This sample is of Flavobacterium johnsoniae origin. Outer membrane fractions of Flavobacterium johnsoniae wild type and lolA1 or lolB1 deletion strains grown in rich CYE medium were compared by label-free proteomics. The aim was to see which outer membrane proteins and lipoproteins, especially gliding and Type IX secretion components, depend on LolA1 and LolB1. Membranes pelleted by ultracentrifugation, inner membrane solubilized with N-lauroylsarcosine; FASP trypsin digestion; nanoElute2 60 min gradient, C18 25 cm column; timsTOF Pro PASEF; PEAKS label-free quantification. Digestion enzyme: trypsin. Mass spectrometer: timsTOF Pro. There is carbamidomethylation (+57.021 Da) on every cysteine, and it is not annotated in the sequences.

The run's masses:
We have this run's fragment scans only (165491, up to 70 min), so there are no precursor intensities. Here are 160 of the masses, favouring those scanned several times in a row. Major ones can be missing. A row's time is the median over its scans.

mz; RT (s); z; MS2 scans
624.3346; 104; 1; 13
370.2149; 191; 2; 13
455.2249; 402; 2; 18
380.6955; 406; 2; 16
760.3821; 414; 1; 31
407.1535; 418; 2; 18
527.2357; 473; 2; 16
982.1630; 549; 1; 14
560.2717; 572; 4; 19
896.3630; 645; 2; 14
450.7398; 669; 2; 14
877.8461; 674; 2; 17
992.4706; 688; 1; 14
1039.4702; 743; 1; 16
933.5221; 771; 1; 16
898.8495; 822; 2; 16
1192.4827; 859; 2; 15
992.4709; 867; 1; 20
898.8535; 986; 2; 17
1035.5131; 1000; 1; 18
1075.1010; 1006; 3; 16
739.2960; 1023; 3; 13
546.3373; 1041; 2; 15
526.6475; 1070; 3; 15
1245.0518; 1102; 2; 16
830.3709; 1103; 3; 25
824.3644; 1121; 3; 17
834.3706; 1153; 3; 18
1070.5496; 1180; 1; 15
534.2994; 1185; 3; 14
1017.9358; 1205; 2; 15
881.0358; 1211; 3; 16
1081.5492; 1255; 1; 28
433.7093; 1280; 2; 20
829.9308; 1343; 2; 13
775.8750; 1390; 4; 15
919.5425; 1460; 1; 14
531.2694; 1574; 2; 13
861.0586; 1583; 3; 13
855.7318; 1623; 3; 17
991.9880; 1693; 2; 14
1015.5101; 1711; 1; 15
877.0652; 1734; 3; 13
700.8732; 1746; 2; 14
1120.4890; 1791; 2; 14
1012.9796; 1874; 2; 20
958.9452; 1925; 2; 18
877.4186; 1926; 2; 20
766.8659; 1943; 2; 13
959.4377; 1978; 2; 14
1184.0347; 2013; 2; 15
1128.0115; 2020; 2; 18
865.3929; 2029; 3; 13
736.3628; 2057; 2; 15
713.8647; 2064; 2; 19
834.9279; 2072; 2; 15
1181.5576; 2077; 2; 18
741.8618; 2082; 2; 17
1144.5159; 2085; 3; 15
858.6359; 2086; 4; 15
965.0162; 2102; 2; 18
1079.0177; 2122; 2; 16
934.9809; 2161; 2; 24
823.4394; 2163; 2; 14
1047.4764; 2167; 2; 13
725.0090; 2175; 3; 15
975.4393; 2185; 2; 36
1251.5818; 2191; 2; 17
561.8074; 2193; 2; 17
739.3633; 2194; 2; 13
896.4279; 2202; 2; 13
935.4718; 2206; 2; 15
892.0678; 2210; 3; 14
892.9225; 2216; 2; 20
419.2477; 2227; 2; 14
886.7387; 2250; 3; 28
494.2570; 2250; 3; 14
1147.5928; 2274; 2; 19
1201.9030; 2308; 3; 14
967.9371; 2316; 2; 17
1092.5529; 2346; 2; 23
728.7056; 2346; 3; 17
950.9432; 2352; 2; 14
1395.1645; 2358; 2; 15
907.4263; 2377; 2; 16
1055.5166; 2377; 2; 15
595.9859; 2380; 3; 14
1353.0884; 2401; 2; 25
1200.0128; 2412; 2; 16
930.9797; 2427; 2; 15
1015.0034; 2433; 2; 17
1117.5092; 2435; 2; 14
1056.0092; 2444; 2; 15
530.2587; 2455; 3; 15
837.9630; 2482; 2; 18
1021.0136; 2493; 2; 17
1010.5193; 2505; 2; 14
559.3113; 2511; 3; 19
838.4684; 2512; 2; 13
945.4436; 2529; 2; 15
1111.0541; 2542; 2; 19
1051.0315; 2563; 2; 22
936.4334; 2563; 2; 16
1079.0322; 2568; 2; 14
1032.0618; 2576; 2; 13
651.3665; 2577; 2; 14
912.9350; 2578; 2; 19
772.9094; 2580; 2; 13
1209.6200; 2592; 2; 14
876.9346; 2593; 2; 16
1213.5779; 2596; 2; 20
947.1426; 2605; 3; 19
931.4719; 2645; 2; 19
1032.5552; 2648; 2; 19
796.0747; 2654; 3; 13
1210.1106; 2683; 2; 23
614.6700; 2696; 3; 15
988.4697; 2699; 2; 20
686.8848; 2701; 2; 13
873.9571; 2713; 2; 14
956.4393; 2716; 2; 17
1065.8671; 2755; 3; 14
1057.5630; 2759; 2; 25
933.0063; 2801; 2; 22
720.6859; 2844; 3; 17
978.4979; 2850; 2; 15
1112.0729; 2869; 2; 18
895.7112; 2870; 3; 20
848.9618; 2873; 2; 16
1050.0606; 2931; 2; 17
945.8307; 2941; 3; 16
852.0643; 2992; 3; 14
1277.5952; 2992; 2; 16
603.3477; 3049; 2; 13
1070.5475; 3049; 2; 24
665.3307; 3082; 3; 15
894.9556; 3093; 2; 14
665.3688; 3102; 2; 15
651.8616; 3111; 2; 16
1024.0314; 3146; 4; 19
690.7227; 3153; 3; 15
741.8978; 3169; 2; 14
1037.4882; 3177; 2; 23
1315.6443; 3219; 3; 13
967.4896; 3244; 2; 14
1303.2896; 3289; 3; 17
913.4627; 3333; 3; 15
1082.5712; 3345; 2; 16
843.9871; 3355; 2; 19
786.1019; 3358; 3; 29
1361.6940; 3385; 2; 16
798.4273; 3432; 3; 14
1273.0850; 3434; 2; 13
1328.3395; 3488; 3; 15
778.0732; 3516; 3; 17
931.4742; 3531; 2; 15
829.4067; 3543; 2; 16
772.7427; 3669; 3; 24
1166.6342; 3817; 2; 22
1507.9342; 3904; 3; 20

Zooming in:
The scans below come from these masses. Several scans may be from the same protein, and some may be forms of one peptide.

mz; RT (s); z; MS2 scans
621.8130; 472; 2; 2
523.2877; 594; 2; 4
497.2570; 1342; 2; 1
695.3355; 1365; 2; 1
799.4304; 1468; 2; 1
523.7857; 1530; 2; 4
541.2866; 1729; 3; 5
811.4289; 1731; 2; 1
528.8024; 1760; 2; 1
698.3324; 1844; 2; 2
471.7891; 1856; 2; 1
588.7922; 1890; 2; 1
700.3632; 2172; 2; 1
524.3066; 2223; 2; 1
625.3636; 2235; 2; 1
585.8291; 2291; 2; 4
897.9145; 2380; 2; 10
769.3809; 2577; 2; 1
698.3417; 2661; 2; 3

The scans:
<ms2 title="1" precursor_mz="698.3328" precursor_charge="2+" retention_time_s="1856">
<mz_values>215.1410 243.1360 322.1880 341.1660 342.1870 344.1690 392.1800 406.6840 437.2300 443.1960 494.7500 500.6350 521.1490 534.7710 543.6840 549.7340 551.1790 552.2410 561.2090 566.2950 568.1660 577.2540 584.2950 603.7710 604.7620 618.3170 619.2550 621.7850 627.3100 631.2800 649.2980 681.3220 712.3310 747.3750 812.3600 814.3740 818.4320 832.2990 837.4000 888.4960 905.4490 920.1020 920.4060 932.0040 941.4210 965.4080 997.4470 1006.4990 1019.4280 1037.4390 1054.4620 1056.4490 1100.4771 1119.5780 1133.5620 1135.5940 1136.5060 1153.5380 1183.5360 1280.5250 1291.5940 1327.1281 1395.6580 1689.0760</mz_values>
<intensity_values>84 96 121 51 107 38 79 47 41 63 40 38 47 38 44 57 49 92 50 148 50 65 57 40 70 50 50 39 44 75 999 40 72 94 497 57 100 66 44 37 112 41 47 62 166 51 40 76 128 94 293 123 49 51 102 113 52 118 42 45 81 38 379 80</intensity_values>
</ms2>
Top hit: ELVNQYPDDFR [very strong]
Assignments:
- y(2), 322.1880
- y(4), 552.2410
- y(5), 649.2980
- y(6), 812.3600
- y(6)(2+), 406.6840
- y(8), 1054.4620
- y(9), 1153.5380
- b(2), 243.1360
- b(5), 584.2950
- b(6), 747.3750
- y(5)-H2O, 631.2800
- y(8)-NH3, 1037.4390
- y(9)-NH3, 1136.5060
- b(5)-H2O, 566.2950
- b(8)-H2O, 941.4210
- b(9)-H2O, 1056.4490
- a(2), 215.1410
- parent, 1395.6580

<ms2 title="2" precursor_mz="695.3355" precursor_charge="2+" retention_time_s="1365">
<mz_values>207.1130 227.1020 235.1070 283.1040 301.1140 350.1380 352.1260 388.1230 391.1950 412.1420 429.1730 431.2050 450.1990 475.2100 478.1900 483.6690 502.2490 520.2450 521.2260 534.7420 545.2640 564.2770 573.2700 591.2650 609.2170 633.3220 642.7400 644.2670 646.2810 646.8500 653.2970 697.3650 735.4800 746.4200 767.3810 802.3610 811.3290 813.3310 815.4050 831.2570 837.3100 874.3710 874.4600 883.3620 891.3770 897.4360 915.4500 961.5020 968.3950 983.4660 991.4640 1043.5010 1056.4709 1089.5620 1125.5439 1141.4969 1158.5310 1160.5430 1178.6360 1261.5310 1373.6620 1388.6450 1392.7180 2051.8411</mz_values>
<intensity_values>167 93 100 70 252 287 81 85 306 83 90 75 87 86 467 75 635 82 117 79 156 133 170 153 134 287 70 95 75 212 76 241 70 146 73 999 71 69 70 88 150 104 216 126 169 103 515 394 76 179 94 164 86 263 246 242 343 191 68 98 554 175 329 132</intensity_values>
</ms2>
Top hit: DNAQSQLLESER [very strong]
Assignments:
- y(3), 391.1950
- y(4), 520.2450
- y(5), 633.3220
- y(7), 874.4600
- y(8), 961.5020
- y(9), 1089.5620
- b(3), 301.1140
- b(4), 429.1730
- b(6), 644.2670
- b(3)-H2O, 283.1040
- b(4)-NH3, 412.1420

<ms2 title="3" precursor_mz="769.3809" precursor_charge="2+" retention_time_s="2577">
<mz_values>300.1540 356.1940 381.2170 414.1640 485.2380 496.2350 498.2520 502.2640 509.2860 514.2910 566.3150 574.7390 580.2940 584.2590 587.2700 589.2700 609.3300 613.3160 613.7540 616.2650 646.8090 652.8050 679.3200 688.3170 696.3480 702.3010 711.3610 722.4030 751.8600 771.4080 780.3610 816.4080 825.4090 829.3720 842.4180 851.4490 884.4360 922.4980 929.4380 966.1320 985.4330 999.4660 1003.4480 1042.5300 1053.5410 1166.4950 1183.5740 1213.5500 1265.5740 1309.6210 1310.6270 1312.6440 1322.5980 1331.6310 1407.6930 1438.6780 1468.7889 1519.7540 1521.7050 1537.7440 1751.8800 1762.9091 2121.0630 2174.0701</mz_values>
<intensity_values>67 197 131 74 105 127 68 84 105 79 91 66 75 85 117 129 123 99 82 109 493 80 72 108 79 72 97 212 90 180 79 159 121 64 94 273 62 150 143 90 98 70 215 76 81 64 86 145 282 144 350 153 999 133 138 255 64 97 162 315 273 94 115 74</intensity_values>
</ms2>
Top hit: VQQEMAEIIDSKF [very strong]
Assignments:
- y(3), 381.2170
- y(4), 496.2350
- y(5), 609.3300
- y(6), 722.4030
- y(7), 851.4490
- y(8), 922.4980
- y(9), 1053.5410
- y(11), 1310.6270
- y(12), 1438.6780
- b(3), 356.1940
- b(4), 485.2380
- b(5), 616.2650
- b(8), 929.4380
- b(9), 1042.5300
- y(11)-H2O(2+), 646.8090

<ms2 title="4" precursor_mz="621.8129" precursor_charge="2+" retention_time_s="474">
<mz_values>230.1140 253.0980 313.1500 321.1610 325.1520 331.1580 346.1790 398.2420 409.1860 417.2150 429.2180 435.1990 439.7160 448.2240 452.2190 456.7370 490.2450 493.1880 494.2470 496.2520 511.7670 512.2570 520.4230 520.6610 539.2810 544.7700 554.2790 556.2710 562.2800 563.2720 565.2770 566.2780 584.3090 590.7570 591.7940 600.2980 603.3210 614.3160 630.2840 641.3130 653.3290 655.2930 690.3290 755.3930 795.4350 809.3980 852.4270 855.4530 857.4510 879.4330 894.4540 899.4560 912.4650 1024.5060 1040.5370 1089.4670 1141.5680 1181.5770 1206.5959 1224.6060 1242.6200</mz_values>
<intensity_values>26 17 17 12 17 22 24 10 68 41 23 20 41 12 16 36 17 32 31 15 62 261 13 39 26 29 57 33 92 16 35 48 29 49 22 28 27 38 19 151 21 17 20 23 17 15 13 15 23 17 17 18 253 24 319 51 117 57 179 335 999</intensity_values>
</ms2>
Top hit: no reliable match

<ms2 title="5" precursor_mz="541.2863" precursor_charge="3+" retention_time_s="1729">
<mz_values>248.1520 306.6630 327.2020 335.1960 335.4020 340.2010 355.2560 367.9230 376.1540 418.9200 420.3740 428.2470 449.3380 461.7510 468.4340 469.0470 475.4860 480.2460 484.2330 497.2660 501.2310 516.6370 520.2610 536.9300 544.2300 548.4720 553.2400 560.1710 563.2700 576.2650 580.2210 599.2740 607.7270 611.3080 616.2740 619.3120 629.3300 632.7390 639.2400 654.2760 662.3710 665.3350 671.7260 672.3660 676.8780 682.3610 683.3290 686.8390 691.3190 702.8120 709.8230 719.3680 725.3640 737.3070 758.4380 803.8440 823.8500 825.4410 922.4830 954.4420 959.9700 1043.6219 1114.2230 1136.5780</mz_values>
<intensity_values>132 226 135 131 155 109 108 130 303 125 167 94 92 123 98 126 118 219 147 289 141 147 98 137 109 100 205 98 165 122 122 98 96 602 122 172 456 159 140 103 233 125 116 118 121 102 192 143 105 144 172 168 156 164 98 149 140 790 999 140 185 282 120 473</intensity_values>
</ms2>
Top hit: IKADNSAPYDVLTSK [strong]
Assignments:
- y(3), 335.1960
- y(6), 662.3710
- y(7), 825.4410
- y(8), 922.4830
- y(8)(2+), 461.7510
- y(9)(2+), 497.2660
- b(4), 428.2470
- b(6), 629.3300
- b(6)-H2O, 611.3080
- b(7)-H2O, 682.3610
- b(7)-NH3, 683.3290
- PYD internal, 376.1540

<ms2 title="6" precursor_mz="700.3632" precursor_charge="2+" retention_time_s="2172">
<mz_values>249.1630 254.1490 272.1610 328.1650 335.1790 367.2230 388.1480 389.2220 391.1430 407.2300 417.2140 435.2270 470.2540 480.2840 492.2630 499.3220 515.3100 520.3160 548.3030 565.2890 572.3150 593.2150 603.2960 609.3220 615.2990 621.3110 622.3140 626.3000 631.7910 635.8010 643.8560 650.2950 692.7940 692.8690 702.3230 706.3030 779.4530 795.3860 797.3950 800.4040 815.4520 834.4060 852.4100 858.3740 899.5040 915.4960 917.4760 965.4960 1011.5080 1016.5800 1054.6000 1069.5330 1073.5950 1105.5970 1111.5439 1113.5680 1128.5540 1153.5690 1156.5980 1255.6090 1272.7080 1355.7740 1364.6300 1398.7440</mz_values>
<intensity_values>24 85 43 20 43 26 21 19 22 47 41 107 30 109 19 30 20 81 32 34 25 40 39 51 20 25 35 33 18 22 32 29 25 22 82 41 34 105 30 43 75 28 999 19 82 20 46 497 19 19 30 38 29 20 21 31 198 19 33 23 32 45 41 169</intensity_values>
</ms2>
Top hit: ASLYLGGEEYGIK [very strong]
Assignments:
- y(4), 480.2840
- y(5), 609.3220
- y(7), 795.3860
- y(8), 852.4100
- y(9), 965.4960
- y(10), 1128.5540
- b(3), 272.1610
- b(4), 435.2270
- b(5), 548.3030
- y(8)-H2O, 834.4060
- y(10)-NH3, 1111.5439
- b(3)-H2O, 254.1490
- b(4)-H2O, 417.2140
- a(4), 407.2300
- a(5), 520.3160

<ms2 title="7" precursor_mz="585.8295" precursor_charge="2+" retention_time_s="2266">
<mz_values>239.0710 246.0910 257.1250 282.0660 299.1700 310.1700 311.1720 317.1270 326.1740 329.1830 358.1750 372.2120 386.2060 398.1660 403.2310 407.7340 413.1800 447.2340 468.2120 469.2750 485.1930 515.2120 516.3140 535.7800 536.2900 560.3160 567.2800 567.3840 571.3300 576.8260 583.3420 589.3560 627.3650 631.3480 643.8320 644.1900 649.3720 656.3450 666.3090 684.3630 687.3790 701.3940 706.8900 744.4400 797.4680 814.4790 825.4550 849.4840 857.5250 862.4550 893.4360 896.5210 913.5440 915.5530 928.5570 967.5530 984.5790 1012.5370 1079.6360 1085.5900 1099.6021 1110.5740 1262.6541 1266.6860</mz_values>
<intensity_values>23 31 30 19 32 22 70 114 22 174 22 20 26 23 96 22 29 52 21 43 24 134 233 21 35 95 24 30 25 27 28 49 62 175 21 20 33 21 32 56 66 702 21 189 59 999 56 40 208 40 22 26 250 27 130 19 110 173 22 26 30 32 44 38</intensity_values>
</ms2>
Top hit: ADAIIFKKDK with a sodium ion in place of a proton (+21.982 Da); the site is not settled [weak]
Assignments:
- y(5), 687.3790
- y(7), 913.5440
- y(8), 984.5790
- y(9), 1099.6021
- b(6), 631.3480
- y(7)-NH3, 896.5210
- y(8)-NH3, 967.5530
- parent-H2O(2+), 576.8260

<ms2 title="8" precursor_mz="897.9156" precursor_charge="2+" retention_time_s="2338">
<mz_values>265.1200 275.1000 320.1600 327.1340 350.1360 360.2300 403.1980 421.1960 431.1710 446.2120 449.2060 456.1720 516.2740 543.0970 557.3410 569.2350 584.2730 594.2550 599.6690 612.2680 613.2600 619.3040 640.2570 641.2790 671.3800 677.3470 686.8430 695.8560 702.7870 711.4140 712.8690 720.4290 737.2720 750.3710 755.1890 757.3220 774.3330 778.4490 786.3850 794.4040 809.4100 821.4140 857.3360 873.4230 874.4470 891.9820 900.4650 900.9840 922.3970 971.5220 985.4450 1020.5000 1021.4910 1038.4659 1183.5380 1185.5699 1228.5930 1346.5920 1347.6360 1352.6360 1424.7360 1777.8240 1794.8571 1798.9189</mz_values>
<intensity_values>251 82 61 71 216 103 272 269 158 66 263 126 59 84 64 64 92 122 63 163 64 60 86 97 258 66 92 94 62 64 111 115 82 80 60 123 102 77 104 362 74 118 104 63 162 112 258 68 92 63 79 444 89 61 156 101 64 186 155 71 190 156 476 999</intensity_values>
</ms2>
Top hit: EYGVYYFSDNPEIAK [very strong]
Assignments:
- y(6), 671.3800
- y(7), 786.3850
- y(8), 873.4230
- y(9), 1020.5000
- b(3), 350.1360
- b(4), 449.2060
- b(5), 612.2680
- b(7), 922.3970
- b(2)-H2O, 275.1000
- b(5)-H2O, 594.2550
- b(6)-H2O, 757.3220
- a(2), 265.1200
- a(5), 584.2730
- YGV internal, 320.1600
- DNPE internal, 456.1720

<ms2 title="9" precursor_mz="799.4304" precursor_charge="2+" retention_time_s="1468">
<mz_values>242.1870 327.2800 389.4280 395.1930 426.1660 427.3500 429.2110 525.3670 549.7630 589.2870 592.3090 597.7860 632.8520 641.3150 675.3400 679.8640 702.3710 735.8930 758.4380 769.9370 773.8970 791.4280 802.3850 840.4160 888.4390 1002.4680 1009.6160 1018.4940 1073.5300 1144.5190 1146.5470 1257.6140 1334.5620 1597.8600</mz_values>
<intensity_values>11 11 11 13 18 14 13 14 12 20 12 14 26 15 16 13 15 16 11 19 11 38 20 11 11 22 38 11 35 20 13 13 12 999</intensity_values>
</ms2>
Top hit: MTTQQLHEQILQK [weak]
Assignments:
- y(6), 758.4380
- y(10)(2+), 632.8520
- b(7), 840.4160

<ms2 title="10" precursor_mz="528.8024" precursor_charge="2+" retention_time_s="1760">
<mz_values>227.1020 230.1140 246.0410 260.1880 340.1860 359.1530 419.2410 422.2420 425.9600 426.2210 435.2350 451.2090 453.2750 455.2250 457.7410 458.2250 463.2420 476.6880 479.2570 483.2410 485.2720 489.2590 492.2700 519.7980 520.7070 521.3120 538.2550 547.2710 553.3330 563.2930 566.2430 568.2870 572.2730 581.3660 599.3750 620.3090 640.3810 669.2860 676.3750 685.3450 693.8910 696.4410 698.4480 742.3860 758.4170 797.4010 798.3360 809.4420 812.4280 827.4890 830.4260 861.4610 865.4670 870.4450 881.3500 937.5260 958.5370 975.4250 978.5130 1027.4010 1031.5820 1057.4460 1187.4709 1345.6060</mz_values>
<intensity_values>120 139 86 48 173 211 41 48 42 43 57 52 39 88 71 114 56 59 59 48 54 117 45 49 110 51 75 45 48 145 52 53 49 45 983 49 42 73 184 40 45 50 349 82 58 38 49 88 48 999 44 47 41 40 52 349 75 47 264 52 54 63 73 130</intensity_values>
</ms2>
Top hit: TQEVPEIIK [very strong]
Assignments:
- y(5), 599.3750
- y(6), 698.4480
- y(7), 827.4890
- b(2), 230.1140
- b(3), 359.1530
- b(4), 458.2250
- b(7), 797.4010
- y(5)-H2O, 581.3660
- y(8)-H2O, 937.5260
- b(5)-NH3, 538.2550
- parent-H2O(2+), 519.7980
- PE internal, 227.1020
- PEI internal, 340.1860

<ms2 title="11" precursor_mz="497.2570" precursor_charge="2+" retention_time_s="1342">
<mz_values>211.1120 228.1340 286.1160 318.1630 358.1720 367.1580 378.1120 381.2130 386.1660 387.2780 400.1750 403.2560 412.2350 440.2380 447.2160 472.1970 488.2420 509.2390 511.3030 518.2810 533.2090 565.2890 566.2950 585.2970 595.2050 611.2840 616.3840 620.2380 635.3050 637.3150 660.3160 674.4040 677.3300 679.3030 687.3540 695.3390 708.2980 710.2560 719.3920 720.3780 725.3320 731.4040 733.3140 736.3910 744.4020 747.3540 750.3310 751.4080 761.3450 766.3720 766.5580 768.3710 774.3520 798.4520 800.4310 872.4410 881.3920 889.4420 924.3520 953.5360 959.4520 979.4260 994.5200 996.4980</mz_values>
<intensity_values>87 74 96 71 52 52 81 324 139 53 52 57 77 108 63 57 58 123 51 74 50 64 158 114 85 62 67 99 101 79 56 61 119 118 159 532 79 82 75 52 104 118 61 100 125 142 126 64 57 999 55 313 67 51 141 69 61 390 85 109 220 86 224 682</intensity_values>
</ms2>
Top hit: NLAENAFSK [strong]
Assignments:
- y(3), 381.2130
- y(5), 566.2950
- y(6), 695.3390
- y(7), 766.3720
- y(8)(2+), 440.2380
- b(2), 228.1340
- y(6)-H2O, 677.3300
- parent-H2O(2+), 488.2420
- AENA internal, 386.1660

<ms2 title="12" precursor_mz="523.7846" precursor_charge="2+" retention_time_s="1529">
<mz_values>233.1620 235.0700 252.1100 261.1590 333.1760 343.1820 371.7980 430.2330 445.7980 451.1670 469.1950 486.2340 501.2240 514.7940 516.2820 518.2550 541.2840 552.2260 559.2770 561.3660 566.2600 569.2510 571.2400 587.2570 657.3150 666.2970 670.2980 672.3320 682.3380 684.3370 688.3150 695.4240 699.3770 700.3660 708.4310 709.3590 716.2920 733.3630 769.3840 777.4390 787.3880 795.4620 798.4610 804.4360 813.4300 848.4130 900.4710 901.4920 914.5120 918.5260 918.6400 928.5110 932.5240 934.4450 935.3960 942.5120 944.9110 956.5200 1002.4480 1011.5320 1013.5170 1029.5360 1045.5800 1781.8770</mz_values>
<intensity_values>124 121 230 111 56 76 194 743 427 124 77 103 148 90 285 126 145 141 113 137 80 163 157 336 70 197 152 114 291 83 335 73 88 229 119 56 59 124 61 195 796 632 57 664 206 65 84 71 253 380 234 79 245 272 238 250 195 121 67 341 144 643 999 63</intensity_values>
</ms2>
Top hit: NHSFTLLSK [very strong]
Assignments:
- y(5), 561.3660
- y(6), 708.4310
- y(7), 795.4620
- y(8), 932.5240
- b(2), 252.1100
- b(5), 587.2570
- b(7), 813.4300
- b(8), 900.4710
- y(8)-H2O, 914.5120
- b(5)-H2O, 569.2510
- b(6)-H2O, 682.3380

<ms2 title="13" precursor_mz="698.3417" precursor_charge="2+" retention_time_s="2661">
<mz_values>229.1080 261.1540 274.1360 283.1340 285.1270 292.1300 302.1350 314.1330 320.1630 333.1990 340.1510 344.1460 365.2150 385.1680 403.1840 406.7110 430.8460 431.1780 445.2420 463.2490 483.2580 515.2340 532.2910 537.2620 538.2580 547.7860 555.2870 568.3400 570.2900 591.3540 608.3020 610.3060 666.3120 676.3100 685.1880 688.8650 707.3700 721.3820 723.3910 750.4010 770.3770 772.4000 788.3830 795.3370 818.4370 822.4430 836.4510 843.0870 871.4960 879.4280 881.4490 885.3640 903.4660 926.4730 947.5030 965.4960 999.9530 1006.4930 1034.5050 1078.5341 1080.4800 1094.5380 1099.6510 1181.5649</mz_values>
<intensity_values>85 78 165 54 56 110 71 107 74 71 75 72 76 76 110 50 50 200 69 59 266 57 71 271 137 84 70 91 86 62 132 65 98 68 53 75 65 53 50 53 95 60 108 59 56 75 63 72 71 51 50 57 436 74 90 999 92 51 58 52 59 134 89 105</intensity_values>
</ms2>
Top hit: DSVEPFLAFENK [very strong]
Assignments:
- y(2), 261.1540
- y(4), 537.2620
- y(5), 608.3020
- y(6), 721.3820
- y(8), 965.4960
- y(8)(2+), 483.2580
- y(9), 1094.5380
- y(9)(2+), 547.7860
- b(3), 302.1350
- b(4), 431.1780
- b(7), 788.3830
- b(9), 1006.4930
- y(8)-H2O, 947.5030
- b(7)-H2O, 770.3770
- a(3), 274.1360
- a(4), 403.1840

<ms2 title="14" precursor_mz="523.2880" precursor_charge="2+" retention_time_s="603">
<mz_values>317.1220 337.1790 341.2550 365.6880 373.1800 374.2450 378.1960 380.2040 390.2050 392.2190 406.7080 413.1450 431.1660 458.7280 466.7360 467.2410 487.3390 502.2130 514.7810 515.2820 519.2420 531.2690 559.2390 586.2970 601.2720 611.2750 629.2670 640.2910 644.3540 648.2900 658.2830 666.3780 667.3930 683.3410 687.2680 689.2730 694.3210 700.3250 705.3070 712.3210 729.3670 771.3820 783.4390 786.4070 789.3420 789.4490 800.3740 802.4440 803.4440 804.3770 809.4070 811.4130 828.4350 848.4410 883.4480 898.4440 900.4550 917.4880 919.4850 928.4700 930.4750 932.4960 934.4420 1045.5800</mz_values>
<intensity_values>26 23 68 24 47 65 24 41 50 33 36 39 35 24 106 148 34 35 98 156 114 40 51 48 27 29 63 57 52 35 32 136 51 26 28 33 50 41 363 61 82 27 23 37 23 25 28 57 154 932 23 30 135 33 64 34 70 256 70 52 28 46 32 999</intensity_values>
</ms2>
Top hit: IKVGEENEK [strong]
Assignments:
- y(3), 390.2050
- y(4), 519.2420
- y(5), 648.2900
- y(6), 705.3070
- y(7), 804.3770
- y(8)(2+), 466.7360
- b(3), 341.2550
- y(4)-NH3, 502.2130

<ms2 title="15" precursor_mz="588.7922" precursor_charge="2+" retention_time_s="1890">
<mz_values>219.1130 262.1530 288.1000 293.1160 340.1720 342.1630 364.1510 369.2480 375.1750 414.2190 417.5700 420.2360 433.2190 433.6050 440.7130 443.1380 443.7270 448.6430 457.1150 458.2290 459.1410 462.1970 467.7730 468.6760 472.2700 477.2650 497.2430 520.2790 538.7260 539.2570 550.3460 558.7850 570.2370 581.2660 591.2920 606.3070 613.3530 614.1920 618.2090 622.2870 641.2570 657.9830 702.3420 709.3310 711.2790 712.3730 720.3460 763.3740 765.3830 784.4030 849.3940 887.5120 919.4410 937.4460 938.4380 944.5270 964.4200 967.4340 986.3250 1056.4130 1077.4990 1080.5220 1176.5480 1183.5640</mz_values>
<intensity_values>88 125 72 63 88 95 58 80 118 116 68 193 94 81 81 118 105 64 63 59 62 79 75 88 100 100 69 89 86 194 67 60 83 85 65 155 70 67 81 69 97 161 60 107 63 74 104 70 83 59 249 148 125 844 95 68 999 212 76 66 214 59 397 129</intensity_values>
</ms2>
Top hit: VIDENWICK [very strong]
Assignments:
- y(4), 606.3070
- y(5), 720.3460
- y(6), 849.3940
- y(7), 964.4200
- y(8), 1077.4990
- y(8)(2+), 539.2570

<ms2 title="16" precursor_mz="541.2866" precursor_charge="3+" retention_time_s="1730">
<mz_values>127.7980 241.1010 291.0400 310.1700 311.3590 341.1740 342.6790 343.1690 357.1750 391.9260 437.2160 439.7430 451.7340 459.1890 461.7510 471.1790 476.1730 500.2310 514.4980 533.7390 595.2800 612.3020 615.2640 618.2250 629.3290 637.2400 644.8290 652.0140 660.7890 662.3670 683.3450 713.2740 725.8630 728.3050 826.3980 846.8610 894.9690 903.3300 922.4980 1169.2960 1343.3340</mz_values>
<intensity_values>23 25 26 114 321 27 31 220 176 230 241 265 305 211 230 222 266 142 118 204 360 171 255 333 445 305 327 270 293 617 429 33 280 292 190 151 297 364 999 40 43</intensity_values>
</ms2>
Same precursor as scan 5 and at about the same time. Recurring here: that scan's b(6), y(6), y(8) and y(8)(2+).
Top hit: IKADNSAPYDVLTSK [weak]
Assignments:
- y(6), 662.3670
- y(8), 922.4980
- y(8)(2+), 461.7510
- y(12)(3+), 437.2160
- b(6), 629.3290
- b(6)-NH3, 612.3020
- b(7)-NH3, 683.3450

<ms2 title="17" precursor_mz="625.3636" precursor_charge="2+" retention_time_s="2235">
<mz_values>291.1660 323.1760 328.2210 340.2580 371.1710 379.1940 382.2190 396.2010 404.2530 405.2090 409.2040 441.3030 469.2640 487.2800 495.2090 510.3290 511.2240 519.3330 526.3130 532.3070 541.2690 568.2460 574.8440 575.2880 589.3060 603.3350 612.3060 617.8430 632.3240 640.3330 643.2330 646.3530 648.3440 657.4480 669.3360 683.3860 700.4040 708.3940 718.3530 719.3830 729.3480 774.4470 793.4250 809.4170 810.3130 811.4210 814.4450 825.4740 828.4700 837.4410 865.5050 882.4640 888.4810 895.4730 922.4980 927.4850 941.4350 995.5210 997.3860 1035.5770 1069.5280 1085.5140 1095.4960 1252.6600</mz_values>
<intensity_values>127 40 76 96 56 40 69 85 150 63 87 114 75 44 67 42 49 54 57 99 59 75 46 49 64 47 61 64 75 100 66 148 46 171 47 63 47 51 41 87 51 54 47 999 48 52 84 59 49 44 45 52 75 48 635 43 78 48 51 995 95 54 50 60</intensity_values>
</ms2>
Top hit: TILLYNQLSGK [very strong]
Assignments:
- y(3), 291.1660
- y(4), 404.2530
- y(5), 532.3070
- y(6), 646.3530
- y(7), 809.4170
- y(7)(2+), 405.2090
- y(8), 922.4980
- y(9), 1035.5770
- y(10)(2+), 574.8440
- b(3), 328.2210
- b(4), 441.3030
- y(7)-H2O(2+), 396.2010
- b(6)-H2O, 700.4040
- b(7)-H2O, 828.4700
- ILL internal, 340.2580

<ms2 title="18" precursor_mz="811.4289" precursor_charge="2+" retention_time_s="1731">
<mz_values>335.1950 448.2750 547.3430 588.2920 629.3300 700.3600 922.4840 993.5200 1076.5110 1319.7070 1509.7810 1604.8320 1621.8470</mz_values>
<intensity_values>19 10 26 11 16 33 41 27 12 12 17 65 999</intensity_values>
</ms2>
Top hit: IKADNSAPYDVLTSK [strong]
Assignments:
- y(3), 335.1950
- y(4), 448.2750
- y(5), 547.3430
- y(8), 922.4840
- y(9), 993.5200
- b(7), 700.3600
- parent, 1621.8470

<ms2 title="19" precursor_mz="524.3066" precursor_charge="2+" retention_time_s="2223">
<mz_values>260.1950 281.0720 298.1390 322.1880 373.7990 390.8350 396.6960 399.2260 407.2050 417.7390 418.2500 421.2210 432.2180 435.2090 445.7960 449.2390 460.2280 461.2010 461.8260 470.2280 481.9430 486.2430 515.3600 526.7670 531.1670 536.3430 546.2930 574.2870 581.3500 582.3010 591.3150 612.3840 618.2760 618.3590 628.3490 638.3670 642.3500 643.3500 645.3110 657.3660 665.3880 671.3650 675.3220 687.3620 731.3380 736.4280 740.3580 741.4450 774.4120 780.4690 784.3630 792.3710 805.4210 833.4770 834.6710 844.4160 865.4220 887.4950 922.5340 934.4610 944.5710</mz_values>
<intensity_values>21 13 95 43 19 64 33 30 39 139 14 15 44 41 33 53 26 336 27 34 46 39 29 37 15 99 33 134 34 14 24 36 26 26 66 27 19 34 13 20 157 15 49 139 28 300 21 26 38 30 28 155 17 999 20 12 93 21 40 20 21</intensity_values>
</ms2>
Top hit: TIPAEYILK [very strong]
Assignments:
- y(2), 260.1950
- y(4), 536.3430
- y(5), 665.3880
- y(6), 736.4280
- y(7), 833.4770
- b(6), 675.3220
- PAE internal, 298.1390
- PAEY internal, 461.2010
- PAEYI internal, 574.2870

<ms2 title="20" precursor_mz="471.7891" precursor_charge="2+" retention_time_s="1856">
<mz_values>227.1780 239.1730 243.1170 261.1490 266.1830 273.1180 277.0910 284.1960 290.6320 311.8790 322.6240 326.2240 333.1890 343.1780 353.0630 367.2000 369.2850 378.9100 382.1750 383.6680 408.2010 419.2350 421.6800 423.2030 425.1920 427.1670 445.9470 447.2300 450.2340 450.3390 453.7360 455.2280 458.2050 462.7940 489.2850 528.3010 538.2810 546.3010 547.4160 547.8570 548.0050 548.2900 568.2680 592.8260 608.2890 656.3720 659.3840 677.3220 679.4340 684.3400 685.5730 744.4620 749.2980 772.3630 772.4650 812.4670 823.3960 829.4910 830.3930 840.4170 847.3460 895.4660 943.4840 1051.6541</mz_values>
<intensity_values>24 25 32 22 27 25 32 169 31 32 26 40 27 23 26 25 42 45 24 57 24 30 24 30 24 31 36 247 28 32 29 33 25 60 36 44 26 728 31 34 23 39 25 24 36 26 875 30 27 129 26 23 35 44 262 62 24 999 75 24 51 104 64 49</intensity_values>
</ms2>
Top hit: IGLLVNSAR [very strong]
Assignments:
- y(3), 333.1890
- y(4), 447.2300
- y(5), 546.3010
- y(6), 659.3840
- y(7), 772.4650
- y(8), 829.4910
- b(3), 284.1960
- y(8)-NH3, 812.4670
- b(3)-H2O, 266.1830
- NSA internal, 273.1180

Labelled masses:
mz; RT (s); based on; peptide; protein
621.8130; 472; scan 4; unlabelled; -
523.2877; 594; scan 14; IKVGEENEK; Uncharacterized protein (A0A1M5FY94)
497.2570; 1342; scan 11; NLAENAFSK; 3-oxoacyl-(Acyl-carrier-protein) synthase-like protein (A5FKZ7)
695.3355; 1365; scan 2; DNAQSQLLESER; gldO
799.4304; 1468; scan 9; MTTQQLHEQILQK (uncertain); pyrF, if the peptide is right
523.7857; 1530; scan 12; NHSFTLLSK; 3-oxoacyl-(Acyl-carrier-protein) synthase-like protein (A5FKZ7)
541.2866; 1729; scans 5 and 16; IKADNSAPYDVLTSK; 3-oxoacyl-(Acyl-carrier-protein) synthase-like protein (A5FKZ7)
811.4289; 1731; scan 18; IKADNSAPYDVLTSK; 3-oxoacyl-(Acyl-carrier-protein) synthase-like protein (A5FKZ7)
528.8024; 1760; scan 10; TQEVPEIIK; 3-oxoacyl-(Acyl-carrier-protein) synthase-like protein (A5FKZ7)
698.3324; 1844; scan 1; ELVNQYPDDFR; gldO
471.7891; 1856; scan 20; IGLLVNSAR; pyrF
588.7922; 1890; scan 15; VIDENWICK; Uncharacterized protein (A0A1M5FY94)
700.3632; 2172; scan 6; ASLYLGGEEYGIK; Uncharacterized protein (A0A1M5FY94)
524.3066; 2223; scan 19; TIPAEYILK; gldO
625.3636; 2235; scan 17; TILLYNQLSGK; 3-oxoacyl-(Acyl-carrier-protein) synthase-like protein (A5FKZ7)
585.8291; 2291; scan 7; ADAIIFKKDK plus a sodium ion in place of a proton (+21.982 Da), site not determined (only a guess); a variant or close relative of Uncharacterized protein (A0A1M5FY94), if the peptide is right
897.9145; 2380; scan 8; EYGVYYFSDNPEIAK; Uncharacterized protein (A0A1M5FY94)
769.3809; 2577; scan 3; VQQEMAEIIDSKF; pyrF
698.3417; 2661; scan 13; DSVEPFLAFENK; pyrF

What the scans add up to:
- Scans 1, 2 and 19: 3 peptides of GldO (gldO, Q5EGM1). These scans cover residues 142-152, 182-190 and 303-314 of its 329 residues.
- Scans 3, 13 and 20: 3 peptides of Orotidine 5'-phosphate decarboxylase (pyrF, A5FHG4). These scans cover residues 129-140, 231-239 and 261-273 of its 273 residues. Scan 9 may belong here too.
- Scans 5, 10, 11, 12, 17 and 18: 5 peptides of 3-oxoacyl-(Acyl-carrier-protein) synthase-like protein (Fjoh_1087, A5FKZ7). These scans cover residues 185-199, 277-285, 315-323 and 334-353 of its 353 residues. Scan 16 may belong here too.
- Scans 6, 8, 14 and 15: 4 peptides of Uncharacterized protein (SAMN05444388_101165, A0A1M5FY94). These scans cover residues 56-64, 103-111, 117-129 and 186-200 of its 253 residues. Scan 7 may belong here too.